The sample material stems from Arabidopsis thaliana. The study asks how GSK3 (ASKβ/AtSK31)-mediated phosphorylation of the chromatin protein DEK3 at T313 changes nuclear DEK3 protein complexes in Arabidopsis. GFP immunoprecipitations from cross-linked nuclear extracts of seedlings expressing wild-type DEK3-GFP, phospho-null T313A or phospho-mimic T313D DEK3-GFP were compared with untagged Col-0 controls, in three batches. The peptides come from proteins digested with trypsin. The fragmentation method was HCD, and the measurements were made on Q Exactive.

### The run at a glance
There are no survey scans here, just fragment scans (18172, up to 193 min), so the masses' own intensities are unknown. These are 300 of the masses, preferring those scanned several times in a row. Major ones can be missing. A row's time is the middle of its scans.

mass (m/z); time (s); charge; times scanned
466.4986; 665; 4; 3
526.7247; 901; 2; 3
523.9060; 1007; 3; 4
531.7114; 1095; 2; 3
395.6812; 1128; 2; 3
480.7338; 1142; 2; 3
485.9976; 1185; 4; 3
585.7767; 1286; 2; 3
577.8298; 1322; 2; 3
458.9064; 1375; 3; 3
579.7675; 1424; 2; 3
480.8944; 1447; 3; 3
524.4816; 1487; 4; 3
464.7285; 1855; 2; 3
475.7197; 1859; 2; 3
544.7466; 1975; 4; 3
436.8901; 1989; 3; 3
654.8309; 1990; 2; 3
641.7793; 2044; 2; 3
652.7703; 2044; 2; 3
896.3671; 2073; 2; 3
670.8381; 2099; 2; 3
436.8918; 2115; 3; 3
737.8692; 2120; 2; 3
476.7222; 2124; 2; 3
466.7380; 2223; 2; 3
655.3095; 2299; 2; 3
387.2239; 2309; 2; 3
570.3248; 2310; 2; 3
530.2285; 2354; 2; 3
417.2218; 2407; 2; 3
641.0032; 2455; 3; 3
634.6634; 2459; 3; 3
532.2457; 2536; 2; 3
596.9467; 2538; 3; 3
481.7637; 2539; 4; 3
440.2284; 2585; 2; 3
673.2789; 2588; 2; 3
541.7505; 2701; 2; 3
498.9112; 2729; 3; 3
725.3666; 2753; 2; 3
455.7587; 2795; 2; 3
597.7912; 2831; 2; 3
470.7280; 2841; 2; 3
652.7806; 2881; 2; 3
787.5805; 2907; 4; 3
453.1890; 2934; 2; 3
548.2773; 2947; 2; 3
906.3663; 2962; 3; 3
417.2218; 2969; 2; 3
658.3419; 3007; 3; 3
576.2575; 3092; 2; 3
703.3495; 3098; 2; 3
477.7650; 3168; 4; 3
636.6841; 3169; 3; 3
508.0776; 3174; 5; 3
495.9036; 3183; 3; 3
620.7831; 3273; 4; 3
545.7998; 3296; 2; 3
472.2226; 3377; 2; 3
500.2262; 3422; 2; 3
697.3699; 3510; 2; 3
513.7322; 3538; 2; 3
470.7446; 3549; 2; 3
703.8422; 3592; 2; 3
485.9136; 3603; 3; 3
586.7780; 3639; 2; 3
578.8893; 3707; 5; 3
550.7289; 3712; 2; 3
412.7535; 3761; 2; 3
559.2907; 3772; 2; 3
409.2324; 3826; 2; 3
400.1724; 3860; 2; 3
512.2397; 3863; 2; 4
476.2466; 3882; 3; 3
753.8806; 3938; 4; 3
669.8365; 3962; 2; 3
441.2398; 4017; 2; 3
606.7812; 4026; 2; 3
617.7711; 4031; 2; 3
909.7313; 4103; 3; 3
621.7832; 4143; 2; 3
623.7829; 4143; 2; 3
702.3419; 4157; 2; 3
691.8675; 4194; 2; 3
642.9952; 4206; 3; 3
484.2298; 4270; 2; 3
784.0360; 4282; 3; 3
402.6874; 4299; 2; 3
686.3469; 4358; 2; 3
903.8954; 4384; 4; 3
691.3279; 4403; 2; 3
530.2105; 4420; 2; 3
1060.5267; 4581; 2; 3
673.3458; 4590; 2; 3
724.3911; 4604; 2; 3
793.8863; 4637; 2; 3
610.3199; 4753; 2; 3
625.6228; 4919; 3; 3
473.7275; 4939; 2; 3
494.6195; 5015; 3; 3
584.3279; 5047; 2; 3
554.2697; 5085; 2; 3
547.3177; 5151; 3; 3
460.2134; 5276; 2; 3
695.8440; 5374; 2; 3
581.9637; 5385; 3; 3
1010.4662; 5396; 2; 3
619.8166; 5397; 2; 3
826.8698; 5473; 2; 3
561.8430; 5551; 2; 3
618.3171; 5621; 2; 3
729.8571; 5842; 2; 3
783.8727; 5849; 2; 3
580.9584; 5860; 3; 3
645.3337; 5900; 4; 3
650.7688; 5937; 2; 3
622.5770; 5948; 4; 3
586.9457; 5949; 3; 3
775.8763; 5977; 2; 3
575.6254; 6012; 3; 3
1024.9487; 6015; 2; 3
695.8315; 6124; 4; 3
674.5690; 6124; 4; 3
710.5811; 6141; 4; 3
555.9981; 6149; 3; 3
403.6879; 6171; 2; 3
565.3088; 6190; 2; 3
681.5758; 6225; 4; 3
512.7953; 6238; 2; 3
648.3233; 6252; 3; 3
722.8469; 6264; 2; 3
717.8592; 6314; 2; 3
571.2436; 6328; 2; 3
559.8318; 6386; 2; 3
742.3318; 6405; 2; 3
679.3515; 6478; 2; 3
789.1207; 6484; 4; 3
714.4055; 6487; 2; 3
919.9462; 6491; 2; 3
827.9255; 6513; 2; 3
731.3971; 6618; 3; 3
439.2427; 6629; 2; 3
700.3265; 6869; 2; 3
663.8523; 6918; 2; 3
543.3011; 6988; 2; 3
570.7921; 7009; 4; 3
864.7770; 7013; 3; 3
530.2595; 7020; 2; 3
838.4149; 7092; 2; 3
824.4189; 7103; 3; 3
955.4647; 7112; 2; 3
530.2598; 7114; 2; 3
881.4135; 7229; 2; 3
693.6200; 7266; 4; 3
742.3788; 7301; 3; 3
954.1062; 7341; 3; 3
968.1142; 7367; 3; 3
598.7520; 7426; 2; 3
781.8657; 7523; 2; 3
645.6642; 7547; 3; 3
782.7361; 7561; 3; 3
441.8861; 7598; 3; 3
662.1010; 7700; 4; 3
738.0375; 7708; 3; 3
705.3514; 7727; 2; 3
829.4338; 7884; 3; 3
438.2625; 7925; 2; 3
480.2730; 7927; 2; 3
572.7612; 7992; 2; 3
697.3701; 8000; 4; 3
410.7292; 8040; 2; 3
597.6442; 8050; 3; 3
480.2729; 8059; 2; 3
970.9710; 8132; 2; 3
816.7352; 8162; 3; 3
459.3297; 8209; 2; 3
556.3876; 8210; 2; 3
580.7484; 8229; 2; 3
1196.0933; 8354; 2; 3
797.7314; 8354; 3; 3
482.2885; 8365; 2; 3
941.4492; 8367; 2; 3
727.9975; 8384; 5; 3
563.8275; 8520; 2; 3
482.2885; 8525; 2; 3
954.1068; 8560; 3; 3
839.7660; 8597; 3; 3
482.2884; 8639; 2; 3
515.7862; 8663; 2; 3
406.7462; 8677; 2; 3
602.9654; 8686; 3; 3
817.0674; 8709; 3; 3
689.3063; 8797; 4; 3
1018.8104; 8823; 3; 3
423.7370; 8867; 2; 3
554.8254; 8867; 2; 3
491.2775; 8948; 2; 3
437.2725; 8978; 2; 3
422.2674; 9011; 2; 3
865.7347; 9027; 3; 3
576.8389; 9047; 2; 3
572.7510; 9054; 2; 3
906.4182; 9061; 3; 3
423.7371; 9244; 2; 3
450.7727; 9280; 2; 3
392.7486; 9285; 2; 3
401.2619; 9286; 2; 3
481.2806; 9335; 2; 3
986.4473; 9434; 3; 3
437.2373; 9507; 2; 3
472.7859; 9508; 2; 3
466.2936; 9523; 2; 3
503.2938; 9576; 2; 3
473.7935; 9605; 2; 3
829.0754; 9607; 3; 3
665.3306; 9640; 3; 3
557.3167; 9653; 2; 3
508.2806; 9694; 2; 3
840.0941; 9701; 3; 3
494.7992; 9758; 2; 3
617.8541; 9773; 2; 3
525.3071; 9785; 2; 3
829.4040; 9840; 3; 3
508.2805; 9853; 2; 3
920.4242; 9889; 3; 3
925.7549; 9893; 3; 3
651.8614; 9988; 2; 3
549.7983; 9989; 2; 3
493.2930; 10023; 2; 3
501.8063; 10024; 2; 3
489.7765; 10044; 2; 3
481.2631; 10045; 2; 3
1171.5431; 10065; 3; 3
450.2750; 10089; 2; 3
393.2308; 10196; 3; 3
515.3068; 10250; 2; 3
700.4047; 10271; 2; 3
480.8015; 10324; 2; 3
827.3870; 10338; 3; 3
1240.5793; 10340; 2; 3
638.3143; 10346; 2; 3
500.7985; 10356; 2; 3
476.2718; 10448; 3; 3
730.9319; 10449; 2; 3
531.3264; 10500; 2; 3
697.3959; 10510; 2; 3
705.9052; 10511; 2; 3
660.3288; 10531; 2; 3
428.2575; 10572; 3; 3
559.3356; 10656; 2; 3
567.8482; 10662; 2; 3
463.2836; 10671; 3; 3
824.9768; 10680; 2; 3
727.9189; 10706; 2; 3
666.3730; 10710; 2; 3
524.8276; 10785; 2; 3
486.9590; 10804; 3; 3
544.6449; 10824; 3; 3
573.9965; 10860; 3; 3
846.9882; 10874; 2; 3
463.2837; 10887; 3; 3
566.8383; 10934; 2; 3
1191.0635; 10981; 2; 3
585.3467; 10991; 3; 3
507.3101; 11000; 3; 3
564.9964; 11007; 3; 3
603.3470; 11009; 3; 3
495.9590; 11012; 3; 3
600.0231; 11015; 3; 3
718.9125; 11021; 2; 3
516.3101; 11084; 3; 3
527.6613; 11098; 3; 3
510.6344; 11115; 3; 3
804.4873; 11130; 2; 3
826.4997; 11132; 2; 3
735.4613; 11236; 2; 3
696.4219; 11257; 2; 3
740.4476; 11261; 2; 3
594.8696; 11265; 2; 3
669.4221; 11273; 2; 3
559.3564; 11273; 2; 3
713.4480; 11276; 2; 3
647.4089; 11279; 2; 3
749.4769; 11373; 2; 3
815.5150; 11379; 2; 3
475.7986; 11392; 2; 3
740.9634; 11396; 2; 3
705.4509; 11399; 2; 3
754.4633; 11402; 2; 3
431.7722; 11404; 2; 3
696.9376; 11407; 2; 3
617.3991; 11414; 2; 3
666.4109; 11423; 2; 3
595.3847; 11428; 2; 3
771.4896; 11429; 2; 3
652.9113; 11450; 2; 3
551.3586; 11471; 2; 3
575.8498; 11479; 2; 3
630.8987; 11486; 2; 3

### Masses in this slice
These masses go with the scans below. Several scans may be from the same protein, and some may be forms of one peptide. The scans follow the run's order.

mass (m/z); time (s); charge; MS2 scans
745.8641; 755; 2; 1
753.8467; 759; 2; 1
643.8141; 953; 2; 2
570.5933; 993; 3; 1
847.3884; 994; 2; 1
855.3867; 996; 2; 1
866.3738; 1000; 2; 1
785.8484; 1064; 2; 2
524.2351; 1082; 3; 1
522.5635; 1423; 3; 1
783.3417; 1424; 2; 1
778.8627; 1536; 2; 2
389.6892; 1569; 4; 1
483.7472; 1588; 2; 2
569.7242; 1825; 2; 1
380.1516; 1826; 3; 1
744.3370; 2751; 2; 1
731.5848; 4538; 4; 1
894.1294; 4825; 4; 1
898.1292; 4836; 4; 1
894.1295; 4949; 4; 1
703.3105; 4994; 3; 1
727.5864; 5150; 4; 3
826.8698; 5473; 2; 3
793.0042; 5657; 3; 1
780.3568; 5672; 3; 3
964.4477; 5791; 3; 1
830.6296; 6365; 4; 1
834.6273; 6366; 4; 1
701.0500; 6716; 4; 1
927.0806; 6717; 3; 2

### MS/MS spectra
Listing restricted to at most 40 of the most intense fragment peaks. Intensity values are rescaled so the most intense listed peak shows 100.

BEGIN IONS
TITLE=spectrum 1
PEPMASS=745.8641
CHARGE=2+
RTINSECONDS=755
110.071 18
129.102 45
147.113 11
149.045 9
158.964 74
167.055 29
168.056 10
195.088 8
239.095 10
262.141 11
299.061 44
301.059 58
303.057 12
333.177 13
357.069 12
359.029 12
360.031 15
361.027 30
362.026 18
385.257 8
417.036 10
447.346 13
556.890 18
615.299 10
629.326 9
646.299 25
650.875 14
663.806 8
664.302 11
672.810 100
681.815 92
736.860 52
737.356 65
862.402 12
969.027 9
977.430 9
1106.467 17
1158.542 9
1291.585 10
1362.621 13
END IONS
Marked peaks: none
Ranking: no reliable match

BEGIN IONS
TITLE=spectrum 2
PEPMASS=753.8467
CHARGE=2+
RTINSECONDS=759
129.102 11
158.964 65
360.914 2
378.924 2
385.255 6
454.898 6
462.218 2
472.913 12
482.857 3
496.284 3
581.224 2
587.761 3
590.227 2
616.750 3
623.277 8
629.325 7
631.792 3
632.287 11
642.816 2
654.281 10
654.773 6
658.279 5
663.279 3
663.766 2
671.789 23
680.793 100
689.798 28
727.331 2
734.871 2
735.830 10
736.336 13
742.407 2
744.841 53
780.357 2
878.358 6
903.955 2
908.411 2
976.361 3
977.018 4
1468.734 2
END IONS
Marked peaks: none
Ranking: not identified

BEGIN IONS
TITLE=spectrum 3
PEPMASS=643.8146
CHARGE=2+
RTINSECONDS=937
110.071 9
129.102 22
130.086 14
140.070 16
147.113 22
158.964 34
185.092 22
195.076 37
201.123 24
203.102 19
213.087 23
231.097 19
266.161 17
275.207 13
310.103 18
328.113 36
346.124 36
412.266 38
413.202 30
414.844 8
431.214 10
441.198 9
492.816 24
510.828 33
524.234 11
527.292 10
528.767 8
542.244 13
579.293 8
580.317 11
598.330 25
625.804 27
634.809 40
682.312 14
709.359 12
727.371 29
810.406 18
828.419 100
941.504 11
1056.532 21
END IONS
Marked peaks:
  147.113 y1+
  275.207 y2+
  412.266 y3+
  527.292 y4+
  598.330 y5+
  727.371 y6+
  828.419 y7+
  941.504 y8+
  1056.532 y9+
  528.767 y9++
  579.293 y10++
  231.097 b2+
  346.124 b3+
  129.102 y1-H2O+
  130.086 y1-NH3+
  580.317 y5-H2O+
  709.359 y6-H2O+
  810.406 y7-H2O+
  213.087 b2-H2O+
  328.113 b3-H2O+
  441.198 b4-H2O+
  542.244 b5-H2O+
  203.102 a2+
  634.809 prec-H2O++
  266.161 internal HK
  431.214 internal TDIT
  110.071 Imm-H
Ranking:
1. ETDITEADHKK	high, 99%

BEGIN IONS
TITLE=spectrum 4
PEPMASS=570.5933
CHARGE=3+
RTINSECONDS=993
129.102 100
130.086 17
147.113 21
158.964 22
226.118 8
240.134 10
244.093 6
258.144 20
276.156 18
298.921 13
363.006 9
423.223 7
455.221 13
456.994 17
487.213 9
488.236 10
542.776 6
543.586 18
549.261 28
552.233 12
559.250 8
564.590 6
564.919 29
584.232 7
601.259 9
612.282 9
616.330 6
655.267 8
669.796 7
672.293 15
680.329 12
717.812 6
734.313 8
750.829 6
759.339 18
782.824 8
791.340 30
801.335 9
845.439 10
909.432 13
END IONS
Marked peaks:
  147.113 y1+
  276.156 y2+
  552.233 y4+
  680.329 y5+
  909.432 y7+
  455.221 y7++
  612.282 y10++
  669.796 y11++
  734.313 y12++
  791.340 y13++
  487.213 b4+
  601.259 b5+
  672.293 b6+
  801.335 b7+
  717.812 b12++
  129.102 y1-H2O+
  130.086 y1-NH3+
  258.144 y2-H2O+
  488.236 y4-CH4SO+
  616.330 y5-CH4SO+
  845.439 y7-CH4SO+
  423.223 y7-CH4SO++
  759.339 y13-CH4SO++
  782.824 y13-NH3++
  226.118 b2-NH3+
  584.232 b5-NH3+
  655.267 b6-NH3+
  549.261 prec-CH4SO+++
  564.590 prec-H2O+++
  564.919 prec-NH3+++
  244.093 internal NE
Ranking:
1. KNEDNAETQKM[+15.9949]EEK	high, 99%

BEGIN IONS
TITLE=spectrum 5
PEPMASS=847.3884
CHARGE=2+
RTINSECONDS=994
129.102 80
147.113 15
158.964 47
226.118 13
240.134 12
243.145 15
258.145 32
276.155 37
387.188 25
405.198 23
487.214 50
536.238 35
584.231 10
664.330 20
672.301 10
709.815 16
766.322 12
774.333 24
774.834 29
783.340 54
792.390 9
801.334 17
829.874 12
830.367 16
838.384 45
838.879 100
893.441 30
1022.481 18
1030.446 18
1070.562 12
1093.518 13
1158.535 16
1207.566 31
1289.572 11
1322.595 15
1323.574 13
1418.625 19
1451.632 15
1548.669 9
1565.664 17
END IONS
Compared with scan 4, this peptide measures about 16.00 Da lighter. Recurring here: scan 4's b4+, b6+, b7+, y1+ and y2+. Moved by the same mass, divided by the ion's charge: scan 4's b12++ to 709.815, y4+ to 536.238, y5+ to 664.330, y7+ to 893.441, y13++ to 783.340.
Marked peaks:
  147.113 y1+
  276.155 y2+
  405.198 y3+
  536.238 y4+
  664.330 y5+
  792.390 y6+
  893.441 y7+
  1022.481 y8+
  1093.518 y9+
  1207.566 y10+
  1322.595 y11+
  1451.632 y12+
  1565.664 y13+
  783.340 y13++
  243.145 b2+
  487.214 b4+
  672.301 b6+
  801.334 b7+
  1030.446 b9+
  1158.535 b10+
  1289.572 b11+
  1418.625 b12+
  709.815 b12++
  774.333 b13++
  129.102 y1-H2O+
  258.145 y2-H2O+
  387.188 y3-H2O+
  774.834 y13-NH3++
  226.118 b2-NH3+
  584.231 b5-NH3+
  838.384 prec-H2O++
  838.879 prec-NH3++
Ranking:
1. KNEDNAETQKMEEK	high, 99%

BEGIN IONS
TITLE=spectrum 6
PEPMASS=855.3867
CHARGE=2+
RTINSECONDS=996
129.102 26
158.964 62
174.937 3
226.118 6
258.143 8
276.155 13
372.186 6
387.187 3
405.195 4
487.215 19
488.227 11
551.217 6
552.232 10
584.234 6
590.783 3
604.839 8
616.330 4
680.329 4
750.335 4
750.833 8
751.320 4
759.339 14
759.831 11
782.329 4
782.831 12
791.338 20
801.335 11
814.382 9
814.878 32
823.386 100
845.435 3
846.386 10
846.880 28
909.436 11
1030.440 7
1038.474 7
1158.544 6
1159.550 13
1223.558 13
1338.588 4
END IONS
Same neutral mass as scan 4, in a different charge state and at about the same time. The peaks in common include scan 4's b4+, b7+, y2+, y4+, y5+, y7+ and y13++.
Marked peaks:
  276.155 y2+
  405.195 y3+
  552.232 y4+
  680.329 y5+
  909.436 y7+
  1038.474 y8+
  1223.558 y10+
  1338.588 y11+
  791.338 y13++
  372.186 b3+
  487.215 b4+
  801.335 b7+
  1030.440 b9+
  1158.544 b10+
  782.329 b13++
  129.102 y1-H2O+
  258.143 y2-H2O+
  387.187 y3-H2O+
  616.330 y5-CH4SO+
  845.435 y7-CH4SO+
  1159.550 y10-CH4SO+
  759.339 y13-CH4SO++
  782.831 y13-NH3++
  226.118 b2-NH3+
  584.234 b5-NH3+
  823.386 prec-CH4SO++
  846.386 prec-H2O++
  846.880 prec-NH3++
Ranking:
1. KNEDNAETQKM[+15.9949]EEK	high, 99%

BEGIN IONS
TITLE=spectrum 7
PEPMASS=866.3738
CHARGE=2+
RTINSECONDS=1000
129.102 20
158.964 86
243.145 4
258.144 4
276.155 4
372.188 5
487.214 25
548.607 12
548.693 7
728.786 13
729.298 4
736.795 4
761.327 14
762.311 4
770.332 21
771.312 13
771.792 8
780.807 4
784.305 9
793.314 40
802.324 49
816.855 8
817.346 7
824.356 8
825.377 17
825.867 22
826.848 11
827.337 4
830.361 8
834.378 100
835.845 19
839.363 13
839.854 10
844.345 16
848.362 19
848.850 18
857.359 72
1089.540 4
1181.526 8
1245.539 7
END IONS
Relative to scan 6, this peptide measures about 21.97 Da heavier. Recurring here: that scan's b3+, b4+ and y2+. Moved by the same mass, divided by the ion's charge: that scan's b13++ to 793.314, y10+ to 1245.539, y13++ to 802.324.
Marked peaks:
  276.155 y2+
  830.361 y6+
  1245.539 y10+
  802.324 y13++
  243.145 b2+
  372.188 b3+
  487.214 b4+
  793.314 b13++
  129.102 y1-H2O+
  258.144 y2-H2O+
  736.795 y12-NH3++
  770.332 y13-CH4SO++
  784.305 b7-NH3+
  834.378 prec-CH4SO++
  857.359 prec-H2O++
Ranking:
1. KNEDNAETQKM[+15.9949]EEK, carrying a sodium ion in place of a proton (+21.982 Da) at an undetermined site	fairly high, 90%

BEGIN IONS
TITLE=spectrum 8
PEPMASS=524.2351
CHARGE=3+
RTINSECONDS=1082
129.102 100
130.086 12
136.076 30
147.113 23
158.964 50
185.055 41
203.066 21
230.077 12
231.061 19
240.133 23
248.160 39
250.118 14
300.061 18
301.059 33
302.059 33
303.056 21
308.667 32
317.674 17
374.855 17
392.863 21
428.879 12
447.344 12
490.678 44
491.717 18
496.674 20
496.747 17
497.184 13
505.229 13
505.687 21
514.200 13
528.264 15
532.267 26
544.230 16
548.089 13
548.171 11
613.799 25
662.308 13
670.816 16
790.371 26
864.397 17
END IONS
Marked peaks:
  147.113 y1+
  248.160 y2+
  317.674 y5++
  864.397 y7+
  496.747 y8++
  532.267 y9++
  613.799 y10++
  670.816 y11++
  231.061 b2+
  129.102 y1-H2O+
  130.086 y1-NH3+
  308.667 y5-H2O++
  662.308 y11-NH3++
  203.066 a2+
  136.076 Imm-Y
Ranking:
1. DN[+0.9840]NYAKDDEKETK	medium, 80%
2. DNN[+0.9840]YAKDDEKETK	very low, 15%

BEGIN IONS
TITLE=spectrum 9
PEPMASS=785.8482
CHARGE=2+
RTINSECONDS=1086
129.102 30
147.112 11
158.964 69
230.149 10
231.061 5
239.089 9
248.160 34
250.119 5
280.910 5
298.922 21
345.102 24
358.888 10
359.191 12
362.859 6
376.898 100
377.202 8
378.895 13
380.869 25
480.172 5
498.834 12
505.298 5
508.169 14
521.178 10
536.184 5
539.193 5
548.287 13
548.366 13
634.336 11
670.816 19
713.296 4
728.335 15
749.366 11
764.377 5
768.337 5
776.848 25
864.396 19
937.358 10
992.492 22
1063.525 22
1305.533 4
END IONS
Marked peaks:
  147.112 y1+
  248.160 y2+
  377.202 y3+
  505.298 y4+
  634.336 y5+
  749.366 y6+
  864.396 y7+
  992.492 y8+
  1063.525 y9+
  670.816 y11++
  728.335 y12++
  231.061 b2+
  345.102 b3+
  508.169 b4+
  937.358 b8+
  129.102 y1-H2O+
  230.149 y2-H2O+
  359.191 y3-H2O+
  1305.533 b11-H2O+
  480.172 a4+
  776.848 prec-H2O++
Ranking:
1. DN[+0.9840]NYAKDDEKETK	high, 99%

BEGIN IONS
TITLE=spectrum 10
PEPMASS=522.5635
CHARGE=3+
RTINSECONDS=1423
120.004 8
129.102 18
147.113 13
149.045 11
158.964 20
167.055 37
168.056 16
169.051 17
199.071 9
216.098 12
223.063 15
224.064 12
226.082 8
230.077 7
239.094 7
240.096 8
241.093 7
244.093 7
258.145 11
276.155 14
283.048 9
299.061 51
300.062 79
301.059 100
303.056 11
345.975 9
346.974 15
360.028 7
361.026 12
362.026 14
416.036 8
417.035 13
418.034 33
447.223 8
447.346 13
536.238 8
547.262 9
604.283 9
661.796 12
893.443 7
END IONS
Against scan 5, this peptide measures about 128.09 Da lighter. Shared peaks include scan 5's y1+, y2+, y4+ and y7+.
Marked peaks:
  147.113 y1+
  276.155 y2+
  536.238 y4+
  893.443 y7+
  447.223 y7++
  547.262 y9++
  604.283 y10++
  661.796 y11++
  244.093 b2+
  129.102 y1-H2O+
  258.145 y2-H2O+
  226.082 b2-H2O+
  216.098 a2+
Ranking:
1. NEDNAETQKMEEK	high, 99%

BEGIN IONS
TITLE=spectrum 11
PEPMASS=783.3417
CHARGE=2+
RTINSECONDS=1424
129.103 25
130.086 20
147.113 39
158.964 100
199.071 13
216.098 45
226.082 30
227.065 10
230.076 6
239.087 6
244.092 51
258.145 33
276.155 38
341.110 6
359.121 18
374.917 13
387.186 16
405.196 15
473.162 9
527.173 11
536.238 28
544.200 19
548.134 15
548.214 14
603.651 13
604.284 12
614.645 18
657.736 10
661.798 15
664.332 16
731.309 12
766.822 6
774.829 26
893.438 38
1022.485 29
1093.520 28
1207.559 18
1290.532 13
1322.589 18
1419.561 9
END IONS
The same neutral mass as scan 10, at another charge and at about the same time. Shared peaks include scan 10's b2+, y1+, y2+, y4+, y7+, y10++ and y11++.
Marked peaks:
  147.113 y1+
  276.155 y2+
  405.196 y3+
  536.238 y4+
  664.332 y5+
  893.438 y7+
  1022.485 y8+
  1093.520 y9+
  1207.559 y10+
  604.284 y10++
  1322.589 y11+
  661.798 y11++
  244.092 b2+
  359.121 b3+
  473.162 b4+
  544.200 b5+
  1290.532 b11+
  1419.561 b12+
  129.103 y1-H2O+
  130.086 y1-NH3+
  258.145 y2-H2O+
  387.186 y3-H2O+
  226.082 b2-H2O+
  227.065 b2-NH3+
  341.110 b3-H2O+
  527.173 b5-NH3+
  216.098 a2+
  774.829 prec-NH3++
  230.076 internal DN
Ranking:
1. NEDNAETQKMEEK	high, 99%

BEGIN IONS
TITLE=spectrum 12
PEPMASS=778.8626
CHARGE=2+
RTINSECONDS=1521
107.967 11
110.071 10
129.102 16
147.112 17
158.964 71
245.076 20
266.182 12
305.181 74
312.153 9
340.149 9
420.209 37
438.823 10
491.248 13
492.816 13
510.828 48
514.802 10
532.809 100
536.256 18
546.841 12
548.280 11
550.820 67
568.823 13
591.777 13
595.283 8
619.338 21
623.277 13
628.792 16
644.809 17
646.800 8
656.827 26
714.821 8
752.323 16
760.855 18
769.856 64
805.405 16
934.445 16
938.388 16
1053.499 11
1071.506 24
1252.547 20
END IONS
Marked peaks:
  147.112 y1+
  305.181 y3+
  420.209 y4+
  491.248 y5+
  619.338 y6+
  805.405 y8+
  934.445 y9+
  1071.506 y10+
  536.256 y10++
  656.827 y12++
  245.076 b2+
  623.277 b5+
  752.323 b6+
  938.388 b8+
  1252.547 b11+
  129.102 y1-H2O+
  1053.499 y10-H2O+
  591.777 y11-NH3++
  340.149 b3-H2O+
  595.283 a5+
  769.856 prec-H2O++
  110.071 Imm-H
Ranking:
1. EDIQHEADKAN[+0.9840]GTK	high, 99%

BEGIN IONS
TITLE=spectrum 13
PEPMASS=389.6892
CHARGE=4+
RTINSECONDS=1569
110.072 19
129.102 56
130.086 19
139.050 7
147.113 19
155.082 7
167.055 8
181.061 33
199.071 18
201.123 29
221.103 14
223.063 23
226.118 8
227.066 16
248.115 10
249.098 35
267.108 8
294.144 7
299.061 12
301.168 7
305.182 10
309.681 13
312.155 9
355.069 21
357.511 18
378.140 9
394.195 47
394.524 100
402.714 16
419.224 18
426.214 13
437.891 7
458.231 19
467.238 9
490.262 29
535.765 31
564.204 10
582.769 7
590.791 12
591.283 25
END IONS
Relative to scan 12, the neutral mass is about 0.98 Da lighter. The peaks in common include scan 12's y1+ and y3+. Moved by the same mass, divided by the ion's charge: that scan's y4+ to 419.224, y5+ to 490.262, y10++ to 535.765.
Marked peaks:
  147.113 y1+
  305.182 y3+
  419.224 y4+
  490.262 y5+
  309.681 y6++
  402.714 y8++
  467.238 y9++
  535.765 y10++
  357.511 y10+++
  437.891 y12+++
  129.102 y1-H2O+
  130.086 y1-NH3+
  301.168 y6-NH3++
  458.231 y9-H2O++
  590.791 y11-H2O++
  591.283 y11-NH3++
  227.066 b2-H2O+
  249.098 internal HE-H2O
  267.108 internal HE
  110.072 Imm-H
Ranking:
1. EDIQHEADKANGTK	high, 99%

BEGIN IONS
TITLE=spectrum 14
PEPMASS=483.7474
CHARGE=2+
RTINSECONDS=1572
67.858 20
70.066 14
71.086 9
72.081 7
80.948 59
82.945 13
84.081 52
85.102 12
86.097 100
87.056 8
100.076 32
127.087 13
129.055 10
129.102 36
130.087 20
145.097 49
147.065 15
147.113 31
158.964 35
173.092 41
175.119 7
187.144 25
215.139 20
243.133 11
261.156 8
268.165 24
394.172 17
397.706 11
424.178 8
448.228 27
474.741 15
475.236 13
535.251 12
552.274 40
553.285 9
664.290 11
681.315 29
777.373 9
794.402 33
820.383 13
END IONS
Marked peaks:
  147.113 y1+
  261.156 y2+
  681.315 y6+
  794.402 y7+
  397.706 y7++
  448.228 y8++
  173.092 b2+
  820.383 b8+
  129.102 y1-H2O+
  130.087 y1-NH3+
  664.290 y6-NH3+
  777.373 y7-NH3+
  268.165 b3-H2O+
  145.097 a2+
  474.741 prec-H2O++
  475.236 prec-NH3++
  187.144 internal TI-CO
  215.139 internal TI
  70.066 Imm-P
  84.081 Imm-K-NH3
  86.097 Imm-L/I
  87.056 Imm-N
Ranking:
1. ATIEPTANK and a sodium ion in place of a proton (+21.982 Da), position not fixed by the fragments	fairly high, 90%

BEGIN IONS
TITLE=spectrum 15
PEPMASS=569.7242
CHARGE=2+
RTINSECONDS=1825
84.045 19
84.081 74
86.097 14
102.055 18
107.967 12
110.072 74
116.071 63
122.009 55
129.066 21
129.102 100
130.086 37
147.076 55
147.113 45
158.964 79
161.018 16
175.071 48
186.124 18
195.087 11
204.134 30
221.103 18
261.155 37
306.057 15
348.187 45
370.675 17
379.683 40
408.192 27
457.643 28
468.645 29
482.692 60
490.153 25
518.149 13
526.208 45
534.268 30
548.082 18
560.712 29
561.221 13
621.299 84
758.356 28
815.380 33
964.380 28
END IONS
Marked peaks:
  147.113 y1+
  204.134 y2+
  261.155 y3+
  348.187 y4+
  534.268 y5+
  621.299 y6+
  758.356 y7+
  379.683 y7++
  815.380 y8+
  408.192 y8++
  964.380 y9+
  482.692 y9++
  526.208 y10++
  175.071 b2+
  518.149 b5+
  129.102 y1-H2O+
  130.086 y1-NH3+
  186.124 y2-H2O+
  370.675 y7-H2O++
  306.057 b3-H2O+
  147.076 a2+
  490.153 a5+
  195.087 internal GH
  84.081 Imm-K-NH3
  110.072 Imm-H
Ranking:
1. SSC[+45.9877]GHSWSGGK	fairly high, 90%

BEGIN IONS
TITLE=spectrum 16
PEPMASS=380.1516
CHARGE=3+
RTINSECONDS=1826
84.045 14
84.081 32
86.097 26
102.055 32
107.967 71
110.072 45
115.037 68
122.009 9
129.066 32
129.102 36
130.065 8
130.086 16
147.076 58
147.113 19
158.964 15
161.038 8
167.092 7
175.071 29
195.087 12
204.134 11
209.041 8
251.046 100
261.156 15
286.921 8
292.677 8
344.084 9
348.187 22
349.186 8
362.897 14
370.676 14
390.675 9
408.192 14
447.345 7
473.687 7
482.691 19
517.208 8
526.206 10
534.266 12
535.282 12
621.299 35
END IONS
Same neutral mass as scan 15, at another charge and at about the same time. Shared peaks include that scan's y2+, y3+, y4+, y5+, y6+, y8++, y9++ and y10++.
Marked peaks:
  147.113 y1+
  204.134 y2+
  261.156 y3+
  348.187 y4+
  534.266 y5+
  621.299 y6+
  408.192 y8++
  482.691 y9++
  526.206 y10++
  175.071 b2+
  129.102 y1-H2O+
  130.086 y1-NH3+
  370.676 y7-H2O++
  473.687 y9-H2O++
  147.076 a2+
  344.084 internal C[+45.9877]GH
  84.081 Imm-K-NH3
  110.072 Imm-H
Ranking:
1. SSC[+45.9877]GHSWSGGK	fairly high, 90%

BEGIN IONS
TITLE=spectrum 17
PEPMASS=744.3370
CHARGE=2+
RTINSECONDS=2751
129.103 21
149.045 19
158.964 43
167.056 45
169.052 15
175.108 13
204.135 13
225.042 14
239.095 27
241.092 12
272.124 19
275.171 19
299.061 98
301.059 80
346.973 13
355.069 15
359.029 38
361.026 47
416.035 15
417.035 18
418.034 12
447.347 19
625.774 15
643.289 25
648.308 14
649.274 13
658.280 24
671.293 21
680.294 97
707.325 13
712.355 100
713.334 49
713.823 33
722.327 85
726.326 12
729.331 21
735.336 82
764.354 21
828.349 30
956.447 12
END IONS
Marked peaks:
  204.135 y2+
  275.171 y3+
  643.289 y12++
  671.293 b13++
  129.103 y1-H2O+
  272.124 b3-H2O+
  680.294 b6-H2O+
  175.108 a2+
  735.336 prec-H2O++
Ranking:
1. TTSLEKPSEAMAGK with a calcium ion in place of two protons (+37.947 Da); the site is not settled	very low, 25%

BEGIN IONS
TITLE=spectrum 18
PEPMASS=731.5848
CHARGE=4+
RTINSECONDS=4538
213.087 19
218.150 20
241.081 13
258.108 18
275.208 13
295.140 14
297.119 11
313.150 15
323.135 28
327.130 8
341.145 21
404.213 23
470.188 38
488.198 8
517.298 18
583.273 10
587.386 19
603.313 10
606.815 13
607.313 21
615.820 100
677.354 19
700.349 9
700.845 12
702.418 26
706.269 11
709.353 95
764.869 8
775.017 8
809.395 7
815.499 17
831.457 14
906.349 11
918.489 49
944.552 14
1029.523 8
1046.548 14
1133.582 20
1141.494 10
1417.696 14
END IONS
Marked peaks:
  275.208 y2+
  587.386 y5+
  702.418 y6+
  815.499 y7+
  603.313 y10++
  1417.696 y12+
  709.353 y12++
  809.395 y14++
  775.017 y20+++
  488.198 b4+
  677.354 y12-CH4SO++
  700.349 y12-H2O++
  700.845 y12-NH3++
  764.869 y13-H2O++
  213.087 b2-H2O+
  341.145 b3-H2O+
  470.188 b4-H2O+
  583.273 b5-H2O+
  1141.494 b10-H2O+
  258.108 internal QE
  327.130 internal PDN
Ranking:
1. ETQELAKDEDM[+15.9949]AEPDNM[+15.9949]EIDAQIKK	fairly high, 90%

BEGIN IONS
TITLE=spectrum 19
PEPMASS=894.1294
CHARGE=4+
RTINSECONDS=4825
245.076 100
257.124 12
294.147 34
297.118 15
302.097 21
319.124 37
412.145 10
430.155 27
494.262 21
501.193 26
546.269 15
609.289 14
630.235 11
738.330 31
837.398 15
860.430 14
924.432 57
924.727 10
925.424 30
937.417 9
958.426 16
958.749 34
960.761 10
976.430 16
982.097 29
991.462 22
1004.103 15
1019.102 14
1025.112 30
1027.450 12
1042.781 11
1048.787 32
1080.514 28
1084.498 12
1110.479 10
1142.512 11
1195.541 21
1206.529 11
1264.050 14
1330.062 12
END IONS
Marked peaks:
  294.147 y2+
  494.262 y4+
  609.289 y5+
  738.330 y6+
  837.398 y7+
  924.432 y8+
  1080.514 y10+
  1195.541 y11+
  991.462 y18++
  1084.498 y20++
  1206.529 y22++
  1264.050 y23++
  924.727 y25+++
  982.097 y27+++
  1025.112 y28+++
  1048.787 y29+++
  1110.479 y31+++
  245.076 b2+
  302.097 b3+
  430.155 b4+
  501.193 b5+
  630.235 b6+
  860.430 y8-CH4SO+
  412.145 b4-H2O+
  257.124 internal GQA
Ranking:
1. DEGQAEATNMDEDADGKKEQTDDGVSVEDTVM[+15.9949]K	high, 99%

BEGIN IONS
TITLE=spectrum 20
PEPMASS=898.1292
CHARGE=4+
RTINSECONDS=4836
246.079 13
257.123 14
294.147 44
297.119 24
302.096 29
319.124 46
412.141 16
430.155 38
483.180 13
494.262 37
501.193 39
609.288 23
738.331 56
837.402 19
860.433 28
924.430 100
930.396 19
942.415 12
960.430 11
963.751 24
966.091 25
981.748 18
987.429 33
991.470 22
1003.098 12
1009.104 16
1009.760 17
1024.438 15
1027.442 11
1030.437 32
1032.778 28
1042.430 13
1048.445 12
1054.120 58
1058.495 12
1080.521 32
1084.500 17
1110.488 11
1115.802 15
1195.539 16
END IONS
Against scan 19, this peptide measures about 16.00 Da heavier. Recurring here: scan 19's y5+, y6+, y7+, y8+, y10+, y11+, y18++ and y20++. Shifted by that mass, divided by the ion's charge: that scan's y27+++ to 987.429, y28+++ to 1030.437, y29+++ to 1054.120, y31+++ to 1115.802.
Marked peaks:
  294.147 y2+
  494.262 y4+
  609.288 y5+
  738.331 y6+
  837.402 y7+
  924.430 y8+
  1080.521 y10+
  1195.539 y11+
  991.470 y18++
  1084.500 y20++
  963.751 y26+++
  987.429 y27+++
  1030.437 y28+++
  1054.120 y29+++
  1115.802 y31+++
  302.096 b3+
  430.155 b4+
  501.193 b5+
  860.433 y8-CH4SO+
  412.141 b4-H2O+
  483.180 b5-H2O+
  257.123 internal GQA
Ranking:
1. DEGQAEATNM[+15.9949]DEDADGKKEQTDDGVSVEDTVM[+15.9949]K	high, 99%

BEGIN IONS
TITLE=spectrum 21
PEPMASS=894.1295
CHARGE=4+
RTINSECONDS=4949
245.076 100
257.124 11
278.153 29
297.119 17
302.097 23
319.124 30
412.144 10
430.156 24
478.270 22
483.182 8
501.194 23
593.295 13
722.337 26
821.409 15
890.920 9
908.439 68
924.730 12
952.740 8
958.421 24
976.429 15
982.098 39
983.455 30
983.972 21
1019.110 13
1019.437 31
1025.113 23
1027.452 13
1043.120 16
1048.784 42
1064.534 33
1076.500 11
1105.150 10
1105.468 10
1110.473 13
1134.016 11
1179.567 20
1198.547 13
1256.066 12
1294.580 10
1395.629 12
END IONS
Same precursor as scan 19, but 2 min later. A modification may sit on another residue here, which would move the fragments between the two sites. Recurring here: scan 19's b3+, b4+, b5+, y25+++, y27+++, y28+++, y29+++ and y31+++.
Marked peaks:
  278.153 y2+
  478.270 y4+
  593.295 y5+
  722.337 y6+
  821.409 y7+
  908.439 y8+
  1064.534 y10+
  1179.567 y11+
  1294.580 y12+
  1395.629 y13+
  890.920 y16++
  1076.500 y20++
  1134.016 y21++
  1198.547 y22++
  1256.066 y23++
  924.730 y25+++
  958.421 y26+++
  982.098 y27+++
  1025.113 y28+++
  1048.784 y29+++
  1110.473 y31+++
  245.076 b2+
  302.097 b3+
  430.156 b4+
  501.194 b5+
  412.144 b4-H2O+
  483.182 b5-H2O+
  257.124 internal GQA
Ranking:
1. DEGQAEATNM[+15.9949]DEDADGKKEQTDDGVSVEDTVMK	high, 99%

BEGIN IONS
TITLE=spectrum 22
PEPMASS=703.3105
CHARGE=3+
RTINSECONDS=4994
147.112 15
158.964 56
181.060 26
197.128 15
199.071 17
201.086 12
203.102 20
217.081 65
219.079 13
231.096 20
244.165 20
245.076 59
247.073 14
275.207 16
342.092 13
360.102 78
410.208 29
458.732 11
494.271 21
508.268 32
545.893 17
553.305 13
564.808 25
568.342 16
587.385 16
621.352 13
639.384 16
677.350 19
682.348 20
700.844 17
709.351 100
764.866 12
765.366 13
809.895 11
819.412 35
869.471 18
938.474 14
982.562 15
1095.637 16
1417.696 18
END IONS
Against scan 18, the neutral mass is about 815.40 Da lighter. Shared peaks include scan 18's y2+, y5+, y12+ and y12++.
Marked peaks:
  147.112 y1+
  275.207 y2+
  587.385 y5+
  1417.696 y12+
  709.351 y12++
  245.076 b2+
  360.102 b3+
  677.350 y12-CH4SO++
  700.844 y12-NH3++
  764.866 y13-H2O++
  342.092 b3-H2O+
  217.081 a2+
  201.086 internal AE
  219.079 internal DM-CO
  247.073 internal DM
  765.366 y13-H2O++ iso1
Ranking:
1. DEDMAEPDNM[+15.9949]EIDAQIKK	fairly high, 90%

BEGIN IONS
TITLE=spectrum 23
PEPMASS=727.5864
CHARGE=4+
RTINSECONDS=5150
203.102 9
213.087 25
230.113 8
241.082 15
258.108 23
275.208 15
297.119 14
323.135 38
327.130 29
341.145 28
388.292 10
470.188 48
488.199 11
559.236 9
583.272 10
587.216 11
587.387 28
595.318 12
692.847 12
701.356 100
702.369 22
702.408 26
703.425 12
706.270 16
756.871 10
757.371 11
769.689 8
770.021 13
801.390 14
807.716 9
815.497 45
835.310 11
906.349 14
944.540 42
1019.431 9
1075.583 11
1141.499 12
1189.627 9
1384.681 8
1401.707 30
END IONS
Relative to scan 18, the neutral mass is about 15.99 Da lighter. Recurring here: scan 18's b4+, y2+, y5+, y6+ and y7+. Moved by the same mass, divided by the ion's charge: scan 18's y10++ to 595.318, y12+ to 1401.707, y12++ to 701.356, y14++ to 801.390, y20+++ to 769.689.
Marked peaks:
  275.208 y2+
  388.292 y3+
  587.387 y5+
  702.408 y6+
  815.497 y7+
  944.540 y8+
  1075.583 y9+
  1189.627 y10+
  595.318 y10++
  1401.707 y12+
  701.356 y12++
  801.390 y14++
  769.689 y20+++
  488.199 b4+
  1384.681 y12-NH3+
  692.847 y12-NH3++
  756.871 y13-H2O++
  757.371 y13-NH3++
  213.087 b2-H2O+
  341.145 b3-H2O+
  470.188 b4-H2O+
  583.272 b5-H2O+
  1141.499 b10-H2O+
  203.102 a2+
  230.113 internal TQ
  258.108 internal QE
  327.130 internal PDN
  587.216 internal PDNME
  770.021 y20+++ iso1
Ranking:
1. ETQELAKDEDM[+15.9949]AEPDNMEIDAQIKK	high, 99%

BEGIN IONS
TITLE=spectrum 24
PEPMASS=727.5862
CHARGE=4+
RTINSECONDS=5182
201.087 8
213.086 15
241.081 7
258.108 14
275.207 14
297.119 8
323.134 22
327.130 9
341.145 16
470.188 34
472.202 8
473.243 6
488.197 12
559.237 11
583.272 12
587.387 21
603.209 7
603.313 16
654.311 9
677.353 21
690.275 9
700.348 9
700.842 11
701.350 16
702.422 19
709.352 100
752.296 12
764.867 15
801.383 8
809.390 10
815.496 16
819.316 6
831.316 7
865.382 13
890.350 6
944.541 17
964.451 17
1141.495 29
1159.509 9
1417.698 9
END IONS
Same precursor as scan 23. A modification may sit on another residue here, which would move the fragments between the two sites. Recurring here: scan 23's b4+, y2+, y5+, y7+ and y8+.
Marked peaks:
  275.207 y2+
  587.387 y5+
  815.496 y7+
  944.541 y8+
  603.313 y10++
  1417.698 y12+
  709.352 y12++
  473.243 y12+++
  809.390 y14++
  488.197 b4+
  1159.509 b10+
  677.353 y12-CH4SO++
  700.348 y12-H2O++
  700.842 y12-NH3++
  764.867 y13-H2O++
  213.086 b2-H2O+
  341.145 b3-H2O+
  470.188 b4-H2O+
  583.272 b5-H2O+
  654.311 b6-H2O+
  1141.495 b10-H2O+
  201.087 internal AE
  258.108 internal QE
  327.130 internal PDN
  603.209 internal PDNM[+15.9949]E
  701.350 y12-NH3++ iso1
Ranking:
1. ETQELAKDEDMAEPDNM[+15.9949]EIDAQIKK	fairly high, 90%

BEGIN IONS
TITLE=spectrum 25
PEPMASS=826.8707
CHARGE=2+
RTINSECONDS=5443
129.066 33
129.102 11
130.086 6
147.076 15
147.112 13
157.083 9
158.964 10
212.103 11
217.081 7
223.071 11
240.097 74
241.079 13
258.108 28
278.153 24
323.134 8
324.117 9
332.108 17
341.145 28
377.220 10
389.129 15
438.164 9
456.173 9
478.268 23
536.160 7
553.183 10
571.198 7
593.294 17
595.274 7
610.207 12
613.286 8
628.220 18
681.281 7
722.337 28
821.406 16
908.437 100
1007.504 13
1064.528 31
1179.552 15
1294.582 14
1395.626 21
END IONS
Relative to scan 21, the neutral mass is about 1920.76 Da lighter. The peaks in common include that scan's y5+, y6+, y7+, y8+, y10+, y11+, y12+ and y13+.
Marked peaks:
  147.112 y1+
  278.153 y2+
  377.220 y3+
  478.268 y4+
  593.294 y5+
  722.337 y6+
  821.406 y7+
  908.437 y8+
  1007.504 y9+
  1064.528 y10+
  1179.552 y11+
  1294.582 y12+
  1395.626 y13+
  258.108 b2+
  129.102 y1-H2O+
  130.086 y1-NH3+
  240.097 b2-H2O+
  241.079 b2-NH3+
  341.145 b3-H2O+
  456.173 b4-H2O+
  571.198 b5-H2O+
  628.220 b6-H2O+
  217.081 internal TD
  332.108 internal TDD
  389.129 internal TDDG
Ranking:
1. EQTDDGVSVEDTVMK	high, 99%

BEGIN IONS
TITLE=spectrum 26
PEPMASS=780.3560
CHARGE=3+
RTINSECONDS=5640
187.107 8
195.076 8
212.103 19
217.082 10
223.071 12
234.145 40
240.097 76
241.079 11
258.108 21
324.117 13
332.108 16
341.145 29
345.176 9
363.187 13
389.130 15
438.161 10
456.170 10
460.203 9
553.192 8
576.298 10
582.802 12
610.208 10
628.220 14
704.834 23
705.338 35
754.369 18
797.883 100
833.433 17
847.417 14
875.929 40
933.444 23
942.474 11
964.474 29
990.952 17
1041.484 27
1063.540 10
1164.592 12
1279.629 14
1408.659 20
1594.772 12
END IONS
Relative to scan 25, the neutral mass is about 686.32 Da heavier. Shared peaks include that scan's b2+. Moved by the same mass: that scan's y1+ to 833.433 (y7+ here), y2+ to 964.474 (y8+ here), y3+ to 1063.540 (y9+ here), y4+ to 1164.592 (y10+ here), y5+ to 1279.629 (y11+ here).
Marked peaks:
  234.145 y2+
  363.187 y3+
  576.298 y5+
  705.338 y6+
  833.433 y7+
  964.474 y8+
  1063.540 y9+
  1164.592 y10+
  582.802 y10++
  1279.629 y11+
  1408.659 y12+
  704.834 y12++
  754.369 y13++
  1594.772 y14+
  797.883 y14++
  847.417 y15++
  875.929 y16++
  933.444 y17++
  990.952 y18++
  1041.484 y19++
  258.108 b2+
  345.176 y3-H2O+
  240.097 b2-H2O+
  241.079 b2-NH3+
  341.145 b3-H2O+
  456.170 b4-H2O+
  628.220 b6-H2O+
  187.107 internal VS
  217.082 internal TD
  332.108 internal TDD
  389.130 internal TDDG
Ranking:
1. EQTDDGVSVEDTVMKENVESK	high, 99%

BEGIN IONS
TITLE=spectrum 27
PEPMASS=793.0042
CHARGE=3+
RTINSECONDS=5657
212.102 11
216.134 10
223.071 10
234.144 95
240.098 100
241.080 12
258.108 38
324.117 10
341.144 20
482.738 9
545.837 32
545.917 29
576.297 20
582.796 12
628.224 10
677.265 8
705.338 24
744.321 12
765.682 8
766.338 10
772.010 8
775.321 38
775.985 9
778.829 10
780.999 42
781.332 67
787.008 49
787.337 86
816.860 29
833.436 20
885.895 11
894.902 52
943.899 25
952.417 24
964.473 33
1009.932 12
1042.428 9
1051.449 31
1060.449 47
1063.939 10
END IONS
Compared with scan 26, this peptide measures about 37.94 Da heavier. Recurring here: that scan's b2+, y2+, y5+, y6+, y7+, y8+ and y10++. Shifted by that mass, divided by the ion's charge: scan 26's y14++ to 816.860, y16++ to 894.902, y17++ to 952.417, y18++ to 1009.932.
Marked peaks:
  234.144 y2+
  576.297 y5+
  705.338 y6+
  833.436 y7+
  964.473 y8+
  482.738 y8++
  582.796 y10++
  816.860 y14++
  894.902 y16++
  952.417 y17++
  1009.932 y18++
  258.108 b2+
  1060.449 b10+
  216.134 y2-H2O+
  885.895 y16-H2O++
  943.899 y17-NH3++
  1051.449 y19-H2O++
  240.098 b2-H2O+
  241.080 b2-NH3+
  341.144 b3-H2O+
  628.224 b6-H2O+
  1042.428 b10-H2O+
  787.008 prec-H2O+++
  787.337 prec-NH3+++
Ranking:
1. EQTDDGVSVEDTVMKENVESK and a calcium ion in place of two protons (+37.947 Da), position not fixed by the fragments	fairly high, 90%

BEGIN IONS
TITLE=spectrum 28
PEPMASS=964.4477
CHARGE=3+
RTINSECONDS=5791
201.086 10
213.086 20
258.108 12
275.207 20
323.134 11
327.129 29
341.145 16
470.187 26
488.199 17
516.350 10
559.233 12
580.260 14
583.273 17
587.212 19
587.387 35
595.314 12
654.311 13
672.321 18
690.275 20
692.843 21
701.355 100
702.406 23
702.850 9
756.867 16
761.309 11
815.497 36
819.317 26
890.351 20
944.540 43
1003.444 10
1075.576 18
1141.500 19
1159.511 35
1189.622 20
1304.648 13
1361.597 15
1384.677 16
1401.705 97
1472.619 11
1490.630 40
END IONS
Relative to scan 24, the neutral mass is about 15.99 Da lighter. The peaks in common include that scan's b4+, b10+, y2+, y5+, y7+ and y8+. Shifted by that mass, divided by the ion's charge: scan 24's y10++ to 595.314, y12+ to 1401.705, y12++ to 701.355.
Marked peaks:
  275.207 y2+
  516.350 y4+
  587.387 y5+
  815.497 y7+
  944.540 y8+
  1075.576 y9+
  1189.622 y10+
  595.314 y10++
  1304.648 y11+
  1401.705 y12+
  701.355 y12++
  488.199 b4+
  672.321 b6+
  1159.511 b10+
  580.260 b10++
  1361.597 b12+
  1490.630 b13+
  1384.677 y12-NH3+
  692.843 y12-NH3++
  756.867 y13-H2O++
  213.086 b2-H2O+
  341.145 b3-H2O+
  470.187 b4-H2O+
  583.273 b5-H2O+
  654.311 b6-H2O+
  1141.500 b10-H2O+
  1472.619 b13-H2O+
  201.086 internal AE
  258.108 internal QE
  327.129 internal PDN
  587.212 internal PDNME
Ranking:
1. ETQELAKDEDMAEPDNMEIDAQIKK	high, 99%

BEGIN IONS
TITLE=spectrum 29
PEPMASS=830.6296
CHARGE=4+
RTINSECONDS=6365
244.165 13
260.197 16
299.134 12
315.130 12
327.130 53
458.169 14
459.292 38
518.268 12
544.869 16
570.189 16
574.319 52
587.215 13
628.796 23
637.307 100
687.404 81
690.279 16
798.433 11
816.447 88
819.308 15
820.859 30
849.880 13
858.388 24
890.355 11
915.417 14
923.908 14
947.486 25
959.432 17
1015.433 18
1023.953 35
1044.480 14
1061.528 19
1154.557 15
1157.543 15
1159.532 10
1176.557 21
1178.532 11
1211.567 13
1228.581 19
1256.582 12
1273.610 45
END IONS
Marked peaks:
  260.197 y2+
  459.292 y4+
  574.319 y5+
  687.404 y6+
  816.447 y7+
  947.486 y8+
  1061.528 y9+
  1176.557 y10+
  1273.610 y11+
  637.307 y11++
  315.130 b3+
  915.417 b9+
  1157.543 b11+
  1228.581 b12+
  858.388 b16++
  923.908 b17++
  959.432 b18++
  1023.953 b19++
  798.433 y7-H2O+
  1159.532 y10-NH3+
  1256.582 y11-NH3+
  628.796 y11-NH3++
  849.880 b16-NH3++
  1015.433 b19-NH3++
  327.130 internal PDN
  458.169 internal PDNM
  587.215 internal PDNME
Ranking:
1. ENAGGKETQELAKDEDMAEPDNMEIDAQIK	high, 99%

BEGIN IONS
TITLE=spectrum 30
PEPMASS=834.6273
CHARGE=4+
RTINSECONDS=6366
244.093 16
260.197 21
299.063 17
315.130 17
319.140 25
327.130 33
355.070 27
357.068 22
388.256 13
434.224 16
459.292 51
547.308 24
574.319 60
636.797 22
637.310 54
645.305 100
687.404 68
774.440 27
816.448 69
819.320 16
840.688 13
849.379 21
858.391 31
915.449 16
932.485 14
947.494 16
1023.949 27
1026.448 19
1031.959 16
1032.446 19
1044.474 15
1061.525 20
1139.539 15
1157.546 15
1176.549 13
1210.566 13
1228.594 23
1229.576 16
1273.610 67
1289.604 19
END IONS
Against scan 29, the neutral mass is about 15.99 Da heavier. The peaks in common include that scan's y5+, y6+, y7+, y8+, y9+, y10+, y11+ and y11++. Shifted by that mass, divided by the ion's charge: scan 29's b19++ to 1031.959.
Marked peaks:
  260.197 y2+
  388.256 y3+
  459.292 y4+
  574.319 y5+
  687.404 y6+
  816.448 y7+
  947.494 y8+
  1061.525 y9+
  1176.549 y10+
  1273.610 y11+
  637.310 y11++
  244.093 b2+
  315.130 b3+
  1157.546 b11+
  1228.594 b12+
  858.391 b16++
  1031.959 b19++
  840.688 b23+++
  1026.448 b10-H2O+
  1139.539 b11-H2O+
  1210.566 b12-H2O+
  849.379 b16-H2O++
  327.130 internal PDN
Ranking:
1. ENAGGKETQELAKDEDM[+15.9949]AEPDNMEIDAQIK	high, 99%

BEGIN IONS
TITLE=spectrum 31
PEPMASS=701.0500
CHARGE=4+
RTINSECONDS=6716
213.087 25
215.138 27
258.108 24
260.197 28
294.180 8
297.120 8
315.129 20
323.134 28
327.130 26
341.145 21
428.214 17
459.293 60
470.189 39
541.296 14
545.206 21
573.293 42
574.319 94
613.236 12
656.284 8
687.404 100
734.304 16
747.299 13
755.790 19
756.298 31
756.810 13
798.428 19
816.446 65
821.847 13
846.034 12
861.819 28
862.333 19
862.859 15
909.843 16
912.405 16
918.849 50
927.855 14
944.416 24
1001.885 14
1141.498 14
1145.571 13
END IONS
Marked peaks:
  260.197 y2+
  459.293 y4+
  574.319 y5+
  687.404 y6+
  816.446 y7+
  656.284 y11++
  821.847 y14++
  734.304 y19+++
  927.855 b16++
  798.428 y7-H2O+
  213.087 b2-H2O+
  341.145 b3-H2O+
  470.189 b4-H2O+
  1141.498 b10-H2O+
  918.849 b16-H2O++
  258.108 internal QE
  315.129 internal DAQ
  428.214 internal IDAQ
Ranking:
1. ETQELAKDEDMAEPDNMEIDAQIK plus a calcium ion in place of two protons (+37.947 Da), site not determined	low, 40%

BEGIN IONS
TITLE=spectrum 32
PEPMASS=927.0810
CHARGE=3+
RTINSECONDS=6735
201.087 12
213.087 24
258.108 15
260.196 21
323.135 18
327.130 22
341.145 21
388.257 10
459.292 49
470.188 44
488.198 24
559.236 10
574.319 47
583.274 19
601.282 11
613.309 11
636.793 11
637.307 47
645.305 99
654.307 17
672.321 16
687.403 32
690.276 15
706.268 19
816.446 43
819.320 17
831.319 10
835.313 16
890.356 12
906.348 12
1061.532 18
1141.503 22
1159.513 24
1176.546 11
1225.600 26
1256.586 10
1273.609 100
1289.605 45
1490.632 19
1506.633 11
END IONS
Relative to scan 24, the neutral mass is about 128.09 Da lighter. Recurring here: that scan's b4+ and b10+. Moved by the same mass: that scan's y5+ to 459.292 (y4+ here), y7+ to 687.403 (y6+ here), y8+ to 816.446 (y7+ here).
Marked peaks:
  260.196 y2+
  388.257 y3+
  459.292 y4+
  574.319 y5+
  687.403 y6+
  816.446 y7+
  1061.532 y9+
  1176.546 y10+
  1273.609 y11+
  637.307 y11++
  488.198 b4+
  601.282 b5+
  672.321 b6+
  1159.513 b10+
  1506.633 b13+
  1256.586 y11-NH3+
  213.087 b2-H2O+
  341.145 b3-H2O+
  470.188 b4-H2O+
  583.274 b5-H2O+
  654.307 b6-H2O+
  1141.503 b10-H2O+
  201.087 internal AE
  258.108 internal QE
  327.130 internal PDN
Ranking:
1. ETQELAKDEDM[+15.9949]AEPDNMEIDAQIK	high, 98%

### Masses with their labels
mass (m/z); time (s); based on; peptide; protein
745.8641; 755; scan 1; unassigned; -
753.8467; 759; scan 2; unassigned; -
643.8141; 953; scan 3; ETDITEADHKK; DEK3
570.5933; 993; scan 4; KNEDNAETQKM[+15.9949]EEK; DEK3
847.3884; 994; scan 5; KNEDNAETQKMEEK; DEK3
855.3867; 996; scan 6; KNEDNAETQKM[+15.9949]EEK; DEK3
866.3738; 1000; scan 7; KNEDNAETQKM[+15.9949]EEK, carrying a sodium ion in place of a proton (+21.982 Da) at an undetermined site; DEK3
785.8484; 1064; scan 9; DN[+0.9840]NYAKDDEKETK; DEK3
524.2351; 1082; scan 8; DN[+0.9840]NYAKDDEKETK (site uncertain); DEK3
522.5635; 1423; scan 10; NEDNAETQKMEEK; DEK3
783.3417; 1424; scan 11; NEDNAETQKMEEK; DEK3
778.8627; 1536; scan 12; EDIQHEADKAN[+0.9840]GTK; DEK3
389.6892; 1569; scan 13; EDIQHEADKANGTK; DEK3
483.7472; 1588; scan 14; ATIEPTANK + a sodium ion in place of a proton (+21.982 Da) (site open); DEK3
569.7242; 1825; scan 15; SSC[+45.9877]GHSWSGGK; -
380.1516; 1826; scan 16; SSC[+45.9877]GHSWSGGK; -
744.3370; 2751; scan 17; TTSLEKPSEAMAGK, carrying a calcium ion in place of two protons (+37.947 Da) at an undetermined site (only a guess); DEK3, if the peptide is right
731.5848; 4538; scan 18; ETQELAKDEDM[+15.9949]AEPDNM[+15.9949]EIDAQIKK; DEK3
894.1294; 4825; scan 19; DEGQAEATNMDEDADGKKEQTDDGVSVEDTVM[+15.9949]K; DEK3
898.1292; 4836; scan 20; DEGQAEATNM[+15.9949]DEDADGKKEQTDDGVSVEDTVM[+15.9949]K; DEK3
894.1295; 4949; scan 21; DEGQAEATNM[+15.9949]DEDADGKKEQTDDGVSVEDTVMK; DEK3
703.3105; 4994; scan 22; DEDMAEPDNM[+15.9949]EIDAQIKK; DEK3
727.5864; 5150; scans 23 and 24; ETQELAKDEDM[+15.9949]AEPDNMEIDAQIKK; DEK3
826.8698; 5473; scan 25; EQTDDGVSVEDTVMK; DEK3
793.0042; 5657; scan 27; EQTDDGVSVEDTVMKENVESK, carrying a calcium ion in place of two protons (+37.947 Da) at an undetermined site; DEK3
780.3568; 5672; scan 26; EQTDDGVSVEDTVMKENVESK; DEK3
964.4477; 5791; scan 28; ETQELAKDEDMAEPDNMEIDAQIKK; DEK3
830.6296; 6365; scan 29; ENAGGKETQELAKDEDMAEPDNMEIDAQIK; DEK3
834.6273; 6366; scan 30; ENAGGKETQELAKDEDM[+15.9949]AEPDNMEIDAQIK; DEK3
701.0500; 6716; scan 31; ETQELAKDEDMAEPDNMEIDAQIK plus a calcium ion in place of two protons (+37.947 Da), site not determined (only a guess); DEK3, if the peptide is right
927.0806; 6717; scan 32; ETQELAKDEDM[+15.9949]AEPDNMEIDAQIK; DEK3

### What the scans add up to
- Scans 3, 4, 5, 6, 7, 8, 9, 10, 11, 12, 13, 14, 18, 19, 20, 21, 22, 23, 24, 25, 26, 27, 28, 29, 30 and 32: 13 peptides of DEK domain-containing chromatin-associated protein 3 (DEK3, Q9SUA1). These scans cover residues 7-15, 30-60, 76-89, 95-157 and 161-174 of its 763 residues. Scans 17 and 31 may belong here too.